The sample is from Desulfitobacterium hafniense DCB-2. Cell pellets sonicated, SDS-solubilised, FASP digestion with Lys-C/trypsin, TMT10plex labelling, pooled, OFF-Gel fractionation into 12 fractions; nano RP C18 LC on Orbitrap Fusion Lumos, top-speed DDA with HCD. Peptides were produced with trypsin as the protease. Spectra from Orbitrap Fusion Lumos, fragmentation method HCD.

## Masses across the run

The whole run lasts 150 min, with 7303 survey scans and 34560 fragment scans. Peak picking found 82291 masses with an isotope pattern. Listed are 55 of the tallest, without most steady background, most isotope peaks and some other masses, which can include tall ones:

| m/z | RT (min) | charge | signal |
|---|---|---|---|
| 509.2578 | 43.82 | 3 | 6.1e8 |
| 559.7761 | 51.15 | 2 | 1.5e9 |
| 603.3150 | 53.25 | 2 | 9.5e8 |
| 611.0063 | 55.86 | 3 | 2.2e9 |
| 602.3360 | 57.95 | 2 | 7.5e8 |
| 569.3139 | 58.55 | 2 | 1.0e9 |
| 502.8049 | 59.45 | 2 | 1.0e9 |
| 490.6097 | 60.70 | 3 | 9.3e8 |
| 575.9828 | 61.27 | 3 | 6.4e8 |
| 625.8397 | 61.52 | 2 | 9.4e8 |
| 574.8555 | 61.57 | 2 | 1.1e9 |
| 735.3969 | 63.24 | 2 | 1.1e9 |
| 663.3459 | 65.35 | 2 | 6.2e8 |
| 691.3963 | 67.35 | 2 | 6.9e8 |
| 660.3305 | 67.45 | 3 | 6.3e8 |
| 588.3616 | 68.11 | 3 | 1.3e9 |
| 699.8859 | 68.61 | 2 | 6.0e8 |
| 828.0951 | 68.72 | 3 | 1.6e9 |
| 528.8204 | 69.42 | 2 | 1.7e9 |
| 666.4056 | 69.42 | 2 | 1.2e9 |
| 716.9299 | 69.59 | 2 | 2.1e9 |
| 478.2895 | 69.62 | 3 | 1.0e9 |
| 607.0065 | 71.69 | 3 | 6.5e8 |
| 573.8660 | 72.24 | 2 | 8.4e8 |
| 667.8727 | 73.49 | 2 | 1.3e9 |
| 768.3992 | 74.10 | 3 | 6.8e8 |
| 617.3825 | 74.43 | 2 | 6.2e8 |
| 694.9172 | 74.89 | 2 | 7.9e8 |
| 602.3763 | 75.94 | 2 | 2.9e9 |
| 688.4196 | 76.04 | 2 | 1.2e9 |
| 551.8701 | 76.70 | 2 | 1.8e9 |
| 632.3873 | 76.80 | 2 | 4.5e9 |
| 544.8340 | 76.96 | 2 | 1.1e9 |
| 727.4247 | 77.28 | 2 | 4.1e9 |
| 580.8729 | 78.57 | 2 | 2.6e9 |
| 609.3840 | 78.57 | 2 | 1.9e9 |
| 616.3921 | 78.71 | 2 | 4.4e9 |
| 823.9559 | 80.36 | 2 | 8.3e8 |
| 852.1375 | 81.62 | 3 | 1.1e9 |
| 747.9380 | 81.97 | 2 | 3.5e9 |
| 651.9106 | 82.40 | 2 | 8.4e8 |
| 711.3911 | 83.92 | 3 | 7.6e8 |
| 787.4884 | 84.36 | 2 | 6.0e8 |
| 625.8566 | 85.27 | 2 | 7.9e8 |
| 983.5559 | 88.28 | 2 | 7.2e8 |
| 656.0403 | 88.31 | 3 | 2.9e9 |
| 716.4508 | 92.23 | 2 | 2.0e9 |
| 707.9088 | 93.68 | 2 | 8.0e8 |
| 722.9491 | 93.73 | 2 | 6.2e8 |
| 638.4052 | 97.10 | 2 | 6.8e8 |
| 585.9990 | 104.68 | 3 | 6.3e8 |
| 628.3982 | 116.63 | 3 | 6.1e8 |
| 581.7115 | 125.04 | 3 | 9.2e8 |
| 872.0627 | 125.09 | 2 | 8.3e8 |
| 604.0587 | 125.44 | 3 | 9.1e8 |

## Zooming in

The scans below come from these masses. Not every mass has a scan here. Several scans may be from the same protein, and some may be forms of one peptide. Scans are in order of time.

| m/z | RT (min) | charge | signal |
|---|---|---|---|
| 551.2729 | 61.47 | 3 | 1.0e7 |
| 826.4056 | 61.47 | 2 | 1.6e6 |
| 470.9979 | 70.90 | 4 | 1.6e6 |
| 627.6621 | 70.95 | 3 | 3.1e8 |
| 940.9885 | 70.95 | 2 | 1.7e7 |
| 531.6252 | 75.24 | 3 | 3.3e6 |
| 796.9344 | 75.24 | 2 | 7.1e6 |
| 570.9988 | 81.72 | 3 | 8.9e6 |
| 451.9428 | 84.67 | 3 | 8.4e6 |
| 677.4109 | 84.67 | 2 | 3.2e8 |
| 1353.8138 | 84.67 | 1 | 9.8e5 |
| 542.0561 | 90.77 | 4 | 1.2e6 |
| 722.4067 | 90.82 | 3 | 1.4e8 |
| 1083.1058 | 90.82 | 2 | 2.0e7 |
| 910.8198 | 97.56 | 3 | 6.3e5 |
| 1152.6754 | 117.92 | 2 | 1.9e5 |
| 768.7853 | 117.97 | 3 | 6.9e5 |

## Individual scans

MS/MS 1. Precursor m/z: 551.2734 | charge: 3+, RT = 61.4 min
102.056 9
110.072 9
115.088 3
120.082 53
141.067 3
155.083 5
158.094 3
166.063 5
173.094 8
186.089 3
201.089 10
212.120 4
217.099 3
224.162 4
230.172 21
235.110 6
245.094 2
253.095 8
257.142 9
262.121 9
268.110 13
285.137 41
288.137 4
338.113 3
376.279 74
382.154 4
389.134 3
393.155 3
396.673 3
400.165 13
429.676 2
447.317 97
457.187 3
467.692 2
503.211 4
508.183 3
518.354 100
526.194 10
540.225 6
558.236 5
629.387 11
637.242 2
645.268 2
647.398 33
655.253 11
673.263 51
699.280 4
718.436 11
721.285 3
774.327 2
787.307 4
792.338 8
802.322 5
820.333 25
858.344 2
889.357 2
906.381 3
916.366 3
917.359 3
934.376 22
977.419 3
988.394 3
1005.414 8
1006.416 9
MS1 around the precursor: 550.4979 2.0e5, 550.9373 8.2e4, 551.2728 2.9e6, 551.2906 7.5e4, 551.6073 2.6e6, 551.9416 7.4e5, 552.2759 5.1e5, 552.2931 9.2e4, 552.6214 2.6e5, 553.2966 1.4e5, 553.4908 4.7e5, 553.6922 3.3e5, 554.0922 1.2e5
Interpretation: FHDGTDFNAEAAK[TMT6plex]
Est. probability: 0.99
Fragment assignments:
102.056 9 (E immonium)
110.072 9 (H immonium)
115.088 3 (n/a)
120.082 53 (F immonium)
141.067 3 (n/a)
155.083 5 (n/a)
158.094 3 (internal NA-CO)
166.063 5 (n/a)
173.094 8 (internal AE-CO)
186.089 3 (internal NA)
201.089 10 (internal AE)
212.120 4 (n/a)
217.099 3 (n/a)
224.162 4 (y2++)
230.172 21 (intact tag)
235.110 6 (n/a)
245.094 2 (n/a)
253.095 8 (internal HD)
257.142 9 (a2)
262.121 9 (internal FN)
268.110 13 (n/a)
285.137 41 (b2)
288.137 4 (n/a)
338.113 3 (n/a)
376.279 74 (y1)
382.154 4 (b3-H2O)
389.134 3 (internal DGTD)
393.155 3 (n/a)
396.673 3 (n/a)
400.165 13 (b3)
429.676 2 (n/a)
447.317 97 (y2)
457.187 3 (b4)
467.692 2 (b8++)
503.211 4 (b9++)
508.183 3 (n/a)
518.354 100 (y3)
526.194 10 (n/a)
540.225 6 (b5-H2O)
558.236 5 (b5)
629.387 11 (y4-H2O)
637.242 2 (n/a)
645.268 2 (a6)
647.398 33 (y4)
655.253 11 (b6-H2O)
673.263 51 (b6)
699.280 4 (n/a)
718.436 11 (y5)
721.285 3 (n/a)
774.327 2 (n/a)
787.307 4 (n/a)
792.338 8 (a7)
802.322 5 (b7-H2O)
820.333 25 (b7)
858.344 2 (n/a)
889.357 2 (n/a)
906.381 3 (a8)
916.366 3 (b8-H2O)
917.359 3 (n/a)
934.376 22 (b8)
977.419 3 (a9)
988.394 3 (b9-NH3)
1005.414 8 (b9)
1006.416 9 (b9 isotope)

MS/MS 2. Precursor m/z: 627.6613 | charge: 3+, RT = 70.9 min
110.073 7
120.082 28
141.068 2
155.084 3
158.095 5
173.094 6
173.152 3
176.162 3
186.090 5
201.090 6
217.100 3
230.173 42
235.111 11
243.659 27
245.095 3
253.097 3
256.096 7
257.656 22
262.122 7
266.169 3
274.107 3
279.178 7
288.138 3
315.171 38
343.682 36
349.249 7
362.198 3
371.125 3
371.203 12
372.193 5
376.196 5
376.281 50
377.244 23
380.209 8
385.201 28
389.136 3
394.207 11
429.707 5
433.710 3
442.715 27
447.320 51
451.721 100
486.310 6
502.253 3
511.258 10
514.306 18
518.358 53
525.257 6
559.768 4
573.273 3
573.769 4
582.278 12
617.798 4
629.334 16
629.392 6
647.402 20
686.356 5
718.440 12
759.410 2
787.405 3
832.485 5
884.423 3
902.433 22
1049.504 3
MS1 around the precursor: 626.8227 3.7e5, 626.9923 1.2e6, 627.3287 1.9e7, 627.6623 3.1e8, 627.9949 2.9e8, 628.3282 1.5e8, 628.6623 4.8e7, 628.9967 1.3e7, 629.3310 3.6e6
Compared with scan 1, the neutral mass is about 229.16 Da heavier. Shared peaks include scan 1's y1, y2, y3, y4 and y5. Moved by the same mass: scan 1's b2 to 514.306, b3 to 629.334, b4 to 686.356, b5 to 787.405, b6 to 902.433.
Interpretation: [TMT6plex]-FHDGTDFNAEAAK[TMT6plex]
Est. probability: 0.99
Fragment assignments:
110.073 7 (H immonium)
120.082 28 (F immonium)
141.068 2 (n/a)
155.084 3 (n/a)
158.095 5 (internal NA-CO)
173.094 6 (internal AE-CO)
173.152 3 (n/a)
176.162 3 (n/a)
186.090 5 (internal NA)
201.090 6 (internal AE)
217.100 3 (n/a)
230.173 42 (intact tag)
235.111 11 (n/a)
243.659 27 (n/a)
245.095 3 (n/a)
253.097 3 (internal HD)
256.096 7 (internal DGT-H2O)
257.656 22 (b2++)
262.122 7 (internal FN)
266.169 3 (n/a)
274.107 3 (internal DGT)
279.178 7 (n/a)
288.138 3 (n/a)
315.171 38 (b3++)
343.682 36 (b4++)
349.249 7 (a1)
362.198 3 (n/a)
371.125 3 (n/a)
371.203 12 (n/a)
372.193 5 (n/a)
376.196 5 (n/a)
376.281 50 (y1)
377.244 23 (b1)
380.209 8 (n/a)
385.201 28 (b5-H2O++)
389.136 3 (internal DGTD)
394.207 11 (b5++)
429.707 5 (n/a)
433.710 3 (n/a)
442.715 27 (b6-H2O++)
447.320 51 (y2)
451.721 100 (b6++)
486.310 6 (a2)
502.253 3 (y12+++)
511.258 10 (n/a)
514.306 18 (b2)
518.358 53 (y3)
525.257 6 (b7++)
559.768 4 (n/a)
573.273 3 (b8-H2O++)
573.769 4 (b8-NH3++)
582.278 12 (b8++)
617.798 4 (b9++)
629.334 16 (b3)
629.392 6 (y4-H2O)
647.402 20 (y4)
686.356 5 (b4)
718.440 12 (y5)
759.410 2 (a5)
787.405 3 (b5)
832.485 5 (y6)
884.423 3 (b6-H2O)
902.433 22 (b6)
1049.504 3 (b7)

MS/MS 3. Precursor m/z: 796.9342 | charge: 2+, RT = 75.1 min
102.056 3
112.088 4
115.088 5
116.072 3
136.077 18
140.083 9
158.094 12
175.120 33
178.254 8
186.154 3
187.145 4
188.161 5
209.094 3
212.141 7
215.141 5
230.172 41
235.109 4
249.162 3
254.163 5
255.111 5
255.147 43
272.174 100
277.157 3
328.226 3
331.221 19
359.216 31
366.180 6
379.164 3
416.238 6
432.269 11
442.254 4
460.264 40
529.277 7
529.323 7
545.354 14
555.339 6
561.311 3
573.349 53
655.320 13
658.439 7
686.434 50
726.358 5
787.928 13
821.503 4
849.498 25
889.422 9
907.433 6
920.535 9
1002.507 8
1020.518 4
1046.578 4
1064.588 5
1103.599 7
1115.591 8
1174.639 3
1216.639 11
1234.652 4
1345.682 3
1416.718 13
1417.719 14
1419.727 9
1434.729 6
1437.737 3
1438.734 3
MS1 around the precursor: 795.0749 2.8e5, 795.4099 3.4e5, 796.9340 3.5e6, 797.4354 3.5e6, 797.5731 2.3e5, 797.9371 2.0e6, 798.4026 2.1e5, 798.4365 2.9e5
Interpretation: none found

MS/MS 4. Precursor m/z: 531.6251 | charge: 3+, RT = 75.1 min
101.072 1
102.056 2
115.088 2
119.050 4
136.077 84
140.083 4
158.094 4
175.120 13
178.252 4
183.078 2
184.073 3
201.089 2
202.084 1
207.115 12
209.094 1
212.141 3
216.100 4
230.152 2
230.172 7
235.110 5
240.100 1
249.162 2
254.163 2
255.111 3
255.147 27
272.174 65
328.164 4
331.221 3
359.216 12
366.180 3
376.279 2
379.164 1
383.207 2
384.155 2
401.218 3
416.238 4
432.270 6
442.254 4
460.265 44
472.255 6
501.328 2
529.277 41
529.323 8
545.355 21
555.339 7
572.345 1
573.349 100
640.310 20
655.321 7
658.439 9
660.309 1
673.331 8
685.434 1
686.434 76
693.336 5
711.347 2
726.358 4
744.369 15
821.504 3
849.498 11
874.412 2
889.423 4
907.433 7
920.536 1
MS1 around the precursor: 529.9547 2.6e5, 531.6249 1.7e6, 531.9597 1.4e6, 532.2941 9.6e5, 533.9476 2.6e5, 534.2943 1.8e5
Interpretation: unknown

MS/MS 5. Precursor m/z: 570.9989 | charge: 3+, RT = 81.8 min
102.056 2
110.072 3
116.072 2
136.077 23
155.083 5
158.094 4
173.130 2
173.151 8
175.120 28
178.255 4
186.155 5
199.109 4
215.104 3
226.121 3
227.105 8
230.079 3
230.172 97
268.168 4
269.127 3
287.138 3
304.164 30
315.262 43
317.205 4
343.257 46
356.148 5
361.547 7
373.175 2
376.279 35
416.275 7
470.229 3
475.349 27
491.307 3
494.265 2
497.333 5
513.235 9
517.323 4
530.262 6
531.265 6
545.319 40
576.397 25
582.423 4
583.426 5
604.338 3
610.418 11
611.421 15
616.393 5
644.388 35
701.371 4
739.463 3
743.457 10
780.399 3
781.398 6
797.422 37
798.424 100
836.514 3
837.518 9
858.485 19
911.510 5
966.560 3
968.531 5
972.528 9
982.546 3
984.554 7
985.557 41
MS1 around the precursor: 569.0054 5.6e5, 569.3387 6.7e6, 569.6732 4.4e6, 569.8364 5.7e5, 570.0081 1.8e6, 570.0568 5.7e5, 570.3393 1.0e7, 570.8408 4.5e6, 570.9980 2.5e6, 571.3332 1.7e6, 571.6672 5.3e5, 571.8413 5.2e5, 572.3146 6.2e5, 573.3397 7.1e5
Interpretation: [TMT6plex]-SVEVVDNYTVK[TMT6plex]
Est. probability: 0.99
Fragment assignments:
102.056 2 (E immonium)
110.072 3 (n/a)
116.072 2 (n/a)
136.077 23 (Y immonium)
155.083 5 (n/a)
158.094 4 (n/a)
173.130 2 (n/a)
173.151 8 (n/a)
175.120 28 (n/a)
178.255 4 (n/a)
186.155 5 (n/a)
199.109 4 (n/a)
215.104 3 (n/a)
226.121 3 (n/a)
227.105 8 (n/a)
230.079 3 (n/a)
230.172 97 (intact tag)
268.168 4 (n/a)
269.127 3 (n/a)
287.138 3 (n/a)
304.164 30 (n/a)
315.262 43 (n/a)
317.205 4 (b1)
343.257 46 (n/a)
356.148 5 (n/a)
361.547 7 (n/a)
373.175 2 (n/a)
376.279 35 (y1)
416.275 7 (b2)
470.229 3 (n/a)
475.349 27 (y2)
491.307 3 (n/a)
494.265 2 (n/a)
497.333 5 (n/a)
513.235 9 (n/a)
517.323 4 (a3)
530.262 6 (n/a)
531.265 6 (n/a)
545.319 40 (b3)
576.397 25 (y3)
582.423 4 (n/a)
583.426 5 (n/a)
604.338 3 (n/a)
610.418 11 (n/a)
611.421 15 (n/a)
616.393 5 (a4)
644.388 35 (b4)
701.371 4 (n/a)
739.463 3 (y4)
743.457 10 (b5)
780.399 3 (n/a)
781.398 6 (n/a)
797.422 37 (n/a)
798.424 100 (n/a)
836.514 3 (n/a)
837.518 9 (n/a)
858.485 19 (b6)
911.510 5 (n/a)
966.560 3 (n/a)
968.531 5 (y6)
972.528 9 (b7)
982.546 3 (n/a)
984.554 7 (n/a)
985.557 41 (n/a)

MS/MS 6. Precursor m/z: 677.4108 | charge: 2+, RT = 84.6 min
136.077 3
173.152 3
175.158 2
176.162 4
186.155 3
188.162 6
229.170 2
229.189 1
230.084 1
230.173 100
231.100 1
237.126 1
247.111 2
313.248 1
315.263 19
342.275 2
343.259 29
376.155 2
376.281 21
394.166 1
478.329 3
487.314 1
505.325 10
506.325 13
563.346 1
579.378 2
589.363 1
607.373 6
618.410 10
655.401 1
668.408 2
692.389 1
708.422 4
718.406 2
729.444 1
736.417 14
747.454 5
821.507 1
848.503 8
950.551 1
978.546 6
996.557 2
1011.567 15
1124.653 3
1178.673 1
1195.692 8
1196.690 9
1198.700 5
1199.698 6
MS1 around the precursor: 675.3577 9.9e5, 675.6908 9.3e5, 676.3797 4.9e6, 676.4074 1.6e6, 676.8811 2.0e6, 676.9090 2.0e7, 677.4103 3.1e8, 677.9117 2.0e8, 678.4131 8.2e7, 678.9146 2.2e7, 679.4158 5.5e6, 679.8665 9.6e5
Interpretation: [TMT6plex]-IYTELEK[TMT6plex]
Est. probability: 0.99
Fragment assignments:
136.077 3 (Y immonium)
173.152 3 (n/a)
175.158 2 (n/a)
176.162 4 (n/a)
186.155 3 (n/a)
188.162 6 (n/a)
229.170 2 (n/a)
229.189 1 (n/a)
230.084 1 (n/a)
230.173 100 (intact tag)
231.100 1 (internal TE)
237.126 1 (n/a)
247.111 2 (n/a)
313.248 1 (n/a)
315.263 19 (a1)
342.275 2 (n/a)
343.259 29 (b1)
376.155 2 (internal YTE-H2O)
376.281 21 (y1)
394.166 1 (internal YTE)
478.329 3 (a2)
487.314 1 (y2-H2O)
505.325 10 (y2)
506.325 13 (b2)
563.346 1 (n/a)
579.378 2 (a3)
589.363 1 (b3-H2O)
607.373 6 (b3)
618.410 10 (y3)
655.401 1 (n/a)
668.408 2 (precursor-H2O++)
692.389 1 (n/a)
708.422 4 (a4)
718.406 2 (b4-H2O)
729.444 1 (y4-H2O)
736.417 14 (b4)
747.454 5 (y4)
821.507 1 (n/a)
848.503 8 (y5)
950.551 1 (a6)
978.546 6 (b6)
996.557 2 (n/a)
1011.567 15 (y6)
1124.653 3 (n/a)
1178.673 1 (n/a)
1195.692 8 (n/a)
1196.690 9 (n/a)
1198.700 5 (n/a)
1199.698 6 (n/a)

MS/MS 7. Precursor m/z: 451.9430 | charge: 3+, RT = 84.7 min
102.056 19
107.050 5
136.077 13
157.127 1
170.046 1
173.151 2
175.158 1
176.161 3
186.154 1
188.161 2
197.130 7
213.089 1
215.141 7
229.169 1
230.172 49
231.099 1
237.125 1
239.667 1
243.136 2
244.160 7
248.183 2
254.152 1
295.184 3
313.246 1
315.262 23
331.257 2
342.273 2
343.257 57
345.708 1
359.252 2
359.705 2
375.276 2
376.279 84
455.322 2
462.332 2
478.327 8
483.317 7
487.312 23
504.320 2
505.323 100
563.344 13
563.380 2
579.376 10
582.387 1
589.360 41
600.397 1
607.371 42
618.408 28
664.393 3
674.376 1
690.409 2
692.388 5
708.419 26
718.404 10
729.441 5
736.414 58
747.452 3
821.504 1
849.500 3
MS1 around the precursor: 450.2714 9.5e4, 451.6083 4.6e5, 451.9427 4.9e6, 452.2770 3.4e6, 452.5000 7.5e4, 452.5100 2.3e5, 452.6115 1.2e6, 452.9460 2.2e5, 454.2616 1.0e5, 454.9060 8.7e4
The same neutral mass as scan 6, in a different charge state and at about the same time. The peaks in common include scan 6's b1, b3, b4, y1, y2, y3 and y4.
Interpretation: [TMT6plex]-IYTELEK[TMT6plex]
Est. probability: 0.99
Fragment assignments:
102.056 19 (E immonium)
107.050 5 (n/a)
136.077 13 (Y immonium)
157.127 1 (n/a)
170.046 1 (n/a)
173.151 2 (n/a)
175.158 1 (n/a)
176.161 3 (n/a)
186.154 1 (n/a)
188.161 2 (n/a)
197.130 7 (n/a)
213.089 1 (internal TE-H2O)
215.141 7 (internal EL-CO)
229.169 1 (n/a)
230.172 49 (intact tag)
231.099 1 (internal TE)
237.125 1 (n/a)
239.667 1 (n/a)
243.136 2 (internal EL)
244.160 7 (y2-H2O++)
248.183 2 (n/a)
254.152 1 (n/a)
295.184 3 (n/a)
313.246 1 (n/a)
315.262 23 (a1)
331.257 2 (n/a)
342.273 2 (n/a)
343.257 57 (b1)
345.708 1 (n/a)
359.252 2 (y1-NH3)
359.705 2 (n/a)
375.276 2 (n/a)
376.279 84 (y1)
455.322 2 (n/a)
462.332 2 (n/a)
478.327 8 (a2)
483.317 7 (n/a)
487.312 23 (y2-H2O)
504.320 2 (n/a)
505.323 100 (y2)
563.344 13 (n/a)
563.380 2 (n/a)
579.376 10 (a3)
582.387 1 (n/a)
589.360 41 (b3-H2O)
600.397 1 (y3-H2O)
607.371 42 (b3)
618.408 28 (y3)
664.393 3 (n/a)
674.376 1 (n/a)
690.409 2 (n/a)
692.388 5 (n/a)
708.419 26 (a4)
718.404 10 (b4-H2O)
729.441 5 (y4-H2O)
736.414 58 (b4)
747.452 3 (y4)
821.504 1 (a5)
849.500 3 (b5)

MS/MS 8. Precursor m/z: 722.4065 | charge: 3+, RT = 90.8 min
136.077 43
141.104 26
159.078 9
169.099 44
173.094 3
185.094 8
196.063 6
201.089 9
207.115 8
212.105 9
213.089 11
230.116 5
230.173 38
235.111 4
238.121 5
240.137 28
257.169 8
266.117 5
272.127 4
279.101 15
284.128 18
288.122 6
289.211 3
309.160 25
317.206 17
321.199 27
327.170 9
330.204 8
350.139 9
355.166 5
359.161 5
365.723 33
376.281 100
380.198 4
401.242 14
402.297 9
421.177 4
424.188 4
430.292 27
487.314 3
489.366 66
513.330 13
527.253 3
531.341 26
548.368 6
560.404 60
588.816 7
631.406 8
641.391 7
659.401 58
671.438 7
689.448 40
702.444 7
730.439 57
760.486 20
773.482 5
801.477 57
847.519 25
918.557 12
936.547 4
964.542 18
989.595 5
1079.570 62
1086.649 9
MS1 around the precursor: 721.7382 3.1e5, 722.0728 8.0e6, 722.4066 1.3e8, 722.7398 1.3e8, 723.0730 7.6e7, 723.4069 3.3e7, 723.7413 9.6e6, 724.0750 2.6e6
Interpretation: [TMT6plex]-SITQAAYDPAASAEALK[TMT6plex]
Est. probability: 0.99
Fragment assignments:
136.077 43 (Y immonium)
141.104 26 (internal PA-CO)
159.078 9 (internal AS)
169.099 44 (internal PA)
173.094 3 (internal AE-CO)
185.094 8 (internal DP-CO)
196.063 6 (n/a)
201.089 9 (internal AE)
207.115 8 (internal AY-CO)
212.105 9 (internal TQ-H2O)
213.089 11 (internal DP)
230.116 5 (internal TQ)
230.173 38 (intact tag)
235.111 4 (internal AY)
238.121 5 (n/a)
240.137 28 (internal PAA)
257.169 8 (n/a)
266.117 5 (n/a)
272.127 4 (internal AEA)
279.101 15 (internal YD)
284.128 18 (internal DPA)
288.122 6 (internal SAE)
289.211 3 (a1)
309.160 25 (n/a)
317.206 17 (b1)
321.199 27 (n/a)
327.170 9 (internal PAAS)
330.204 8 (n/a)
350.139 9 (internal AYD)
355.166 5 (internal DPAA)
359.161 5 (internal ASAE)
365.723 33 (n/a)
376.281 100 (y1)
380.198 4 (n/a)
401.242 14 (n/a)
402.297 9 (a2)
421.177 4 (internal AAYD)
424.188 4 (n/a)
430.292 27 (b2)
487.314 3 (n/a)
489.366 66 (y2)
513.330 13 (b3-H2O)
527.253 3 (internal PAASAE)
531.341 26 (b3)
548.368 6 (n/a)
560.404 60 (y3)
588.816 7 (n/a)
631.406 8 (a4)
641.391 7 (b4-H2O)
659.401 58 (b4)
671.438 7 (y4-H2O)
689.448 40 (y4)
702.444 7 (a5)
730.439 57 (b5)
760.486 20 (y5)
773.482 5 (a6)
801.477 57 (b6)
847.519 25 (y6)
918.557 12 (y7)
936.547 4 (a7)
964.542 18 (b7)
989.595 5 (y8)
1079.570 62 (b8)
1086.649 9 (y9)

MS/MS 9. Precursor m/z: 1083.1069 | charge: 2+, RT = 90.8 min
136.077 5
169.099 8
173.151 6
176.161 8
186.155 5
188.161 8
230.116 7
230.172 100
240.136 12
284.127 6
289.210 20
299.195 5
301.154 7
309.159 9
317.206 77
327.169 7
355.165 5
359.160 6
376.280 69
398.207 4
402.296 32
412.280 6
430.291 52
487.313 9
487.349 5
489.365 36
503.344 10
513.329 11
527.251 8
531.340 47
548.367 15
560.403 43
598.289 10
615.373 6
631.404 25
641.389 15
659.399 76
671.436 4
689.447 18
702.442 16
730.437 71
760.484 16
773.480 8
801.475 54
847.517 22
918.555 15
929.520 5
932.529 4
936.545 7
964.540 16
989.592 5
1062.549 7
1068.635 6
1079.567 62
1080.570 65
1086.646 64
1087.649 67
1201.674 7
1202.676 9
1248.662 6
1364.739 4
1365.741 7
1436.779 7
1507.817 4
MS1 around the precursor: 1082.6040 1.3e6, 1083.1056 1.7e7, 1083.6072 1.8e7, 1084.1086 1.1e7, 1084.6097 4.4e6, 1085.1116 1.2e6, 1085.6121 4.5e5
The same neutral mass as scan 8, at another charge and at about the same time. Shared peaks include that scan's y2, y3, y4, y5, y6, y7, y8 and y9.
Interpretation: [TMT6plex]-SITQAAYDPAASAEALK[TMT6plex]
Est. probability: 0.99
Fragment assignments:
136.077 5 (Y immonium)
169.099 8 (internal PA)
173.151 6 (n/a)
176.161 8 (n/a)
186.155 5 (n/a)
188.161 8 (n/a)
230.116 7 (internal TQ)
230.172 100 (intact tag)
240.136 12 (internal PAA)
284.127 6 (internal DPA)
289.210 20 (a1)
299.195 5 (n/a)
301.154 7 (internal TQA)
309.159 9 (n/a)
317.206 77 (b1)
327.169 7 (internal PAAS)
355.165 5 (internal DPAA)
359.160 6 (internal ASAE)
376.280 69 (y1)
398.207 4 (internal PAASA)
402.296 32 (a2)
412.280 6 (b2-H2O)
430.291 52 (b2)
487.313 9 (n/a)
487.349 5 (n/a)
489.365 36 (y2)
503.344 10 (a3)
513.329 11 (b3-H2O)
527.251 8 (internal PAASAE)
531.340 47 (b3)
548.367 15 (n/a)
560.403 43 (y3)
598.289 10 (n/a)
615.373 6 (n/a)
631.404 25 (a4)
641.389 15 (b4-H2O)
659.399 76 (b4)
671.436 4 (y4-H2O)
689.447 18 (y4)
702.442 16 (a5)
730.437 71 (b5)
760.484 16 (y5)
773.480 8 (a6)
801.475 54 (b6)
847.517 22 (y6)
918.555 15 (y7)
929.520 5 (n/a)
932.529 4 (n/a)
936.545 7 (a7)
964.540 16 (b7)
989.592 5 (y8)
1062.549 7 (b8-NH3)
1068.635 6 (y9-H2O)
1079.567 62 (b8)
1080.570 65 (b8 isotope)
1086.646 64 (y9)
1087.649 67 (y9 isotope)
1201.674 7 (y10)
1202.676 9 (y10 isotope)
1248.662 6 (n/a)
1364.739 4 (y11)
1365.741 7 (n/a)
1436.779 7 (n/a)
1507.817 4 (n/a)

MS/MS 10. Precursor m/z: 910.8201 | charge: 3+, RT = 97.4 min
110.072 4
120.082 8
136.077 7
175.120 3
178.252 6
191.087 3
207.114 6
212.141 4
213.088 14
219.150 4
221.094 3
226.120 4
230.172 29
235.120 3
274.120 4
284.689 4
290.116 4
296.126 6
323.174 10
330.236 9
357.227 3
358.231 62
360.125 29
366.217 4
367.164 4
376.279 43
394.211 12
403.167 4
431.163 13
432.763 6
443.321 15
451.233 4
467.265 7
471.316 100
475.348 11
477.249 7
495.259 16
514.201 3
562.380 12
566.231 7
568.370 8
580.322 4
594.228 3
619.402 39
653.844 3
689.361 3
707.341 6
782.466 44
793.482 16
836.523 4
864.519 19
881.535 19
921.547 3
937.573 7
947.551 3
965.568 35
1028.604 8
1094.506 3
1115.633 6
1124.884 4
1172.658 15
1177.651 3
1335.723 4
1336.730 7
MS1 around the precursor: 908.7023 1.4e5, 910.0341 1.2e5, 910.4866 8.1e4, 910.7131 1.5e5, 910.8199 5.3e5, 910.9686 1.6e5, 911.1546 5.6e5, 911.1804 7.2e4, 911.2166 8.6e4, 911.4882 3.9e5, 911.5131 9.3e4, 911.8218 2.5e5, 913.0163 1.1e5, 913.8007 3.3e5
Interpretation: [TMT6plex]-QIPPQATPDM[Oxidation]AYGSFVYGSVK[TMT6plex]
Est. probability: 0.99
Fragment assignments:
110.072 4 (n/a)
120.082 8 (F immonium)
136.077 7 (Y immonium)
175.120 3 (n/a)
178.252 6 (n/a)
191.087 3 (n/a)
207.114 6 (n/a)
212.141 4 (n/a)
213.088 14 (internal PD)
219.150 4 (n/a)
221.094 3 (internal YG)
226.120 4 (internal PQ)
230.172 29 (intact tag)
235.120 3 (n/a)
274.120 4 (n/a)
284.689 4 (n/a)
290.116 4 (n/a)
296.126 6 (n/a)
323.174 10 (internal PPQ)
330.236 9 (a1)
357.227 3 (n/a)
358.231 62 (b1)
360.125 29 (internal PDM[Oxidation])
366.217 4 (n/a)
367.164 4 (n/a)
376.279 43 (y1)
394.211 12 (internal PPQA)
403.167 4 (n/a)
431.163 13 (internal PDM[Oxidation]A)
432.763 6 (y6-NH3++)
443.321 15 (a2)
451.233 4 (n/a)
467.265 7 (n/a)
471.316 100 (b2)
475.348 11 (y2)
477.249 7 (n/a)
495.259 16 (internal PPQAT)
514.201 3 (n/a)
562.380 12 (y3)
566.231 7 (n/a)
568.370 8 (b3)
580.322 4 (n/a)
594.228 3 (internal PDM[Oxidation]AY)
619.402 39 (y4)
653.844 3 (n/a)
689.361 3 (n/a)
707.341 6 (n/a)
782.466 44 (y5)
793.482 16 (b5)
836.523 4 (a6)
864.519 19 (b6)
881.535 19 (y6)
921.547 3 (n/a)
937.573 7 (a7)
947.551 3 (b7-H2O)
965.568 35 (b7)
1028.604 8 (y7)
1094.506 3 (n/a)
1115.633 6 (y8)
1124.884 4 (n/a)
1172.658 15 (y9)
1177.651 3 (b9)
1335.723 4 (y10)
1336.730 7 (y10 isotope)

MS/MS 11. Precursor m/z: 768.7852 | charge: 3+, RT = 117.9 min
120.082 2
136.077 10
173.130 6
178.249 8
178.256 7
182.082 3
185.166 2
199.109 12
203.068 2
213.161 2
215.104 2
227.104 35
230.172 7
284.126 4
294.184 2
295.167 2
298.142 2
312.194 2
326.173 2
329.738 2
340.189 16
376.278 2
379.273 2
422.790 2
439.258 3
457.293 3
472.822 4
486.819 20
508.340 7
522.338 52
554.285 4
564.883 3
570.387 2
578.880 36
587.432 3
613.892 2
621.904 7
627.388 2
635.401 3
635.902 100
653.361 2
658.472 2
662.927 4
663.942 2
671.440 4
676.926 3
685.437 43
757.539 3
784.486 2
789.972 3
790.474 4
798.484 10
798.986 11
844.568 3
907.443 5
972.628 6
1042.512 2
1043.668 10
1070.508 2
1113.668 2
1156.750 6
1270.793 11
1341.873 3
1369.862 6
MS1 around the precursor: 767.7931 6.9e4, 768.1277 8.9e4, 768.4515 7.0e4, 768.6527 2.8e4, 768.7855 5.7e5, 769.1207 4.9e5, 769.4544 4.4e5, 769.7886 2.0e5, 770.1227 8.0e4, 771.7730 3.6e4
Interpretation: [TMT6plex]-K[TMT6plex]AVSQAINVPELVDSLY
Est. probability: 0.99
Fragment assignments:
120.082 2 (n/a)
136.077 10 (Y immonium)
173.130 6 (n/a)
178.249 8 (n/a)
178.256 7 (n/a)
182.082 3 (y1)
185.166 2 (internal LV-CO)
199.109 12 (internal PE-CO)
203.068 2 (internal DS)
213.161 2 (internal LV)
215.104 2 (internal VD)
227.104 35 (internal PE)
230.172 7 (intact tag)
284.126 4 (n/a)
294.184 2 (n/a)
295.167 2 (y2)
298.142 2 (n/a)
312.194 2 (n/a)
326.173 2 (internal VPE)
329.738 2 (b2++)
340.189 16 (internal PEL)
376.278 2 (n/a)
379.273 2 (b3++)
422.790 2 (b4++)
439.258 3 (internal VPEL)
457.293 3 (n/a)
472.822 4 (n/a)
486.819 20 (b5++)
508.340 7 (n/a)
522.338 52 (b6++)
554.285 4 (internal PELVD)
564.883 3 (n/a)
570.387 2 (n/a)
578.880 36 (b7++)
587.432 3 (b1)
613.892 2 (n/a)
621.904 7 (n/a)
627.388 2 (b8-NH3++)
635.401 3 (n/a)
635.902 100 (b8++)
653.361 2 (n/a)
658.472 2 (b2)
662.927 4 (n/a)
663.942 2 (n/a)
671.440 4 (n/a)
676.926 3 (b9-NH3++)
685.437 43 (b9++)
757.539 3 (b3)
784.486 2 (n/a)
789.972 3 (b11-NH3++)
790.474 4 (b11-NH3++ isotope)
798.484 10 (b11++)
798.986 11 (b11++ isotope)
844.568 3 (b4)
907.443 5 (n/a)
972.628 6 (b5)
1042.512 2 (n/a)
1043.668 10 (b6)
1070.508 2 (n/a)
1113.668 2 (n/a)
1156.750 6 (b7)
1270.793 11 (b8)
1341.873 3 (a9)
1369.862 6 (b9)

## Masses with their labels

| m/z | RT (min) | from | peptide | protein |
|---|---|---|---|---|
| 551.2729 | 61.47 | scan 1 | FHDGTDFNAEAAK[TMT6plex] | 4-phytase (B8G1Z7) |
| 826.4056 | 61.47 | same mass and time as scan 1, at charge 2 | FHDGTDFNAEAAK[TMT6plex] | 4-phytase (B8G1Z7) |
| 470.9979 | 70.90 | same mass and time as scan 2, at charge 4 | [TMT6plex]-FHDGTDFNAEAAK[TMT6plex] | 4-phytase (B8G1Z7) |
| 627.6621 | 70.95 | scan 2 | [TMT6plex]-FHDGTDFNAEAAK[TMT6plex] | 4-phytase (B8G1Z7) |
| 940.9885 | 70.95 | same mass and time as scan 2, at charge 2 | [TMT6plex]-FHDGTDFNAEAAK[TMT6plex] | 4-phytase (B8G1Z7) |
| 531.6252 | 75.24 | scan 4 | unassigned | - |
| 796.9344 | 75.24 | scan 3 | unassigned | - |
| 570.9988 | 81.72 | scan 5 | [TMT6plex]-SVEVVDNYTVK[TMT6plex] | 4-phytase (B8G1Z7) |
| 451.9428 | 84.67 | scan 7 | [TMT6plex]-IYTELEK[TMT6plex] | 4-phytase (B8G1Z7) |
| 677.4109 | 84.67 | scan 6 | [TMT6plex]-IYTELEK[TMT6plex] | 4-phytase (B8G1Z7) |
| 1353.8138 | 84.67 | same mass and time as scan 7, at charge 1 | [TMT6plex]-IYTELEK[TMT6plex] | 4-phytase (B8G1Z7) |
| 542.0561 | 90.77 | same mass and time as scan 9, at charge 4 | [TMT6plex]-SITQAAYDPAASAEALK[TMT6plex] | 4-phytase (B8G1Z7) |
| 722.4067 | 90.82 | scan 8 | [TMT6plex]-SITQAAYDPAASAEALK[TMT6plex] | 4-phytase (B8G1Z7) |
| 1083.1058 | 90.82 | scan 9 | [TMT6plex]-SITQAAYDPAASAEALK[TMT6plex] | 4-phytase (B8G1Z7) |
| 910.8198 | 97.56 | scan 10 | [TMT6plex]-QIPPQATPDM[Oxidation]AYGSFVYGSVK[TMT6plex] | 4-phytase (B8G1Z7) |
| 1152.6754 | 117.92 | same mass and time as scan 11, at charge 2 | [TMT6plex]-K[TMT6plex]AVSQAINVPELVDSLY | 4-phytase (B8G1Z7) |
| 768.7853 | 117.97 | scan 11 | [TMT6plex]-K[TMT6plex]AVSQAINVPELVDSLY | 4-phytase (B8G1Z7) |

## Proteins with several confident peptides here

- Scans 1, 2, 5, 6, 7, 8, 9, 10 and 11: 6 peptides of 4-phytase (Dhaf_0453, B8G1Z7). These scans cover residues 116-128, 134-165, 307-323, 344-360 and 477-483 of its 526 residues.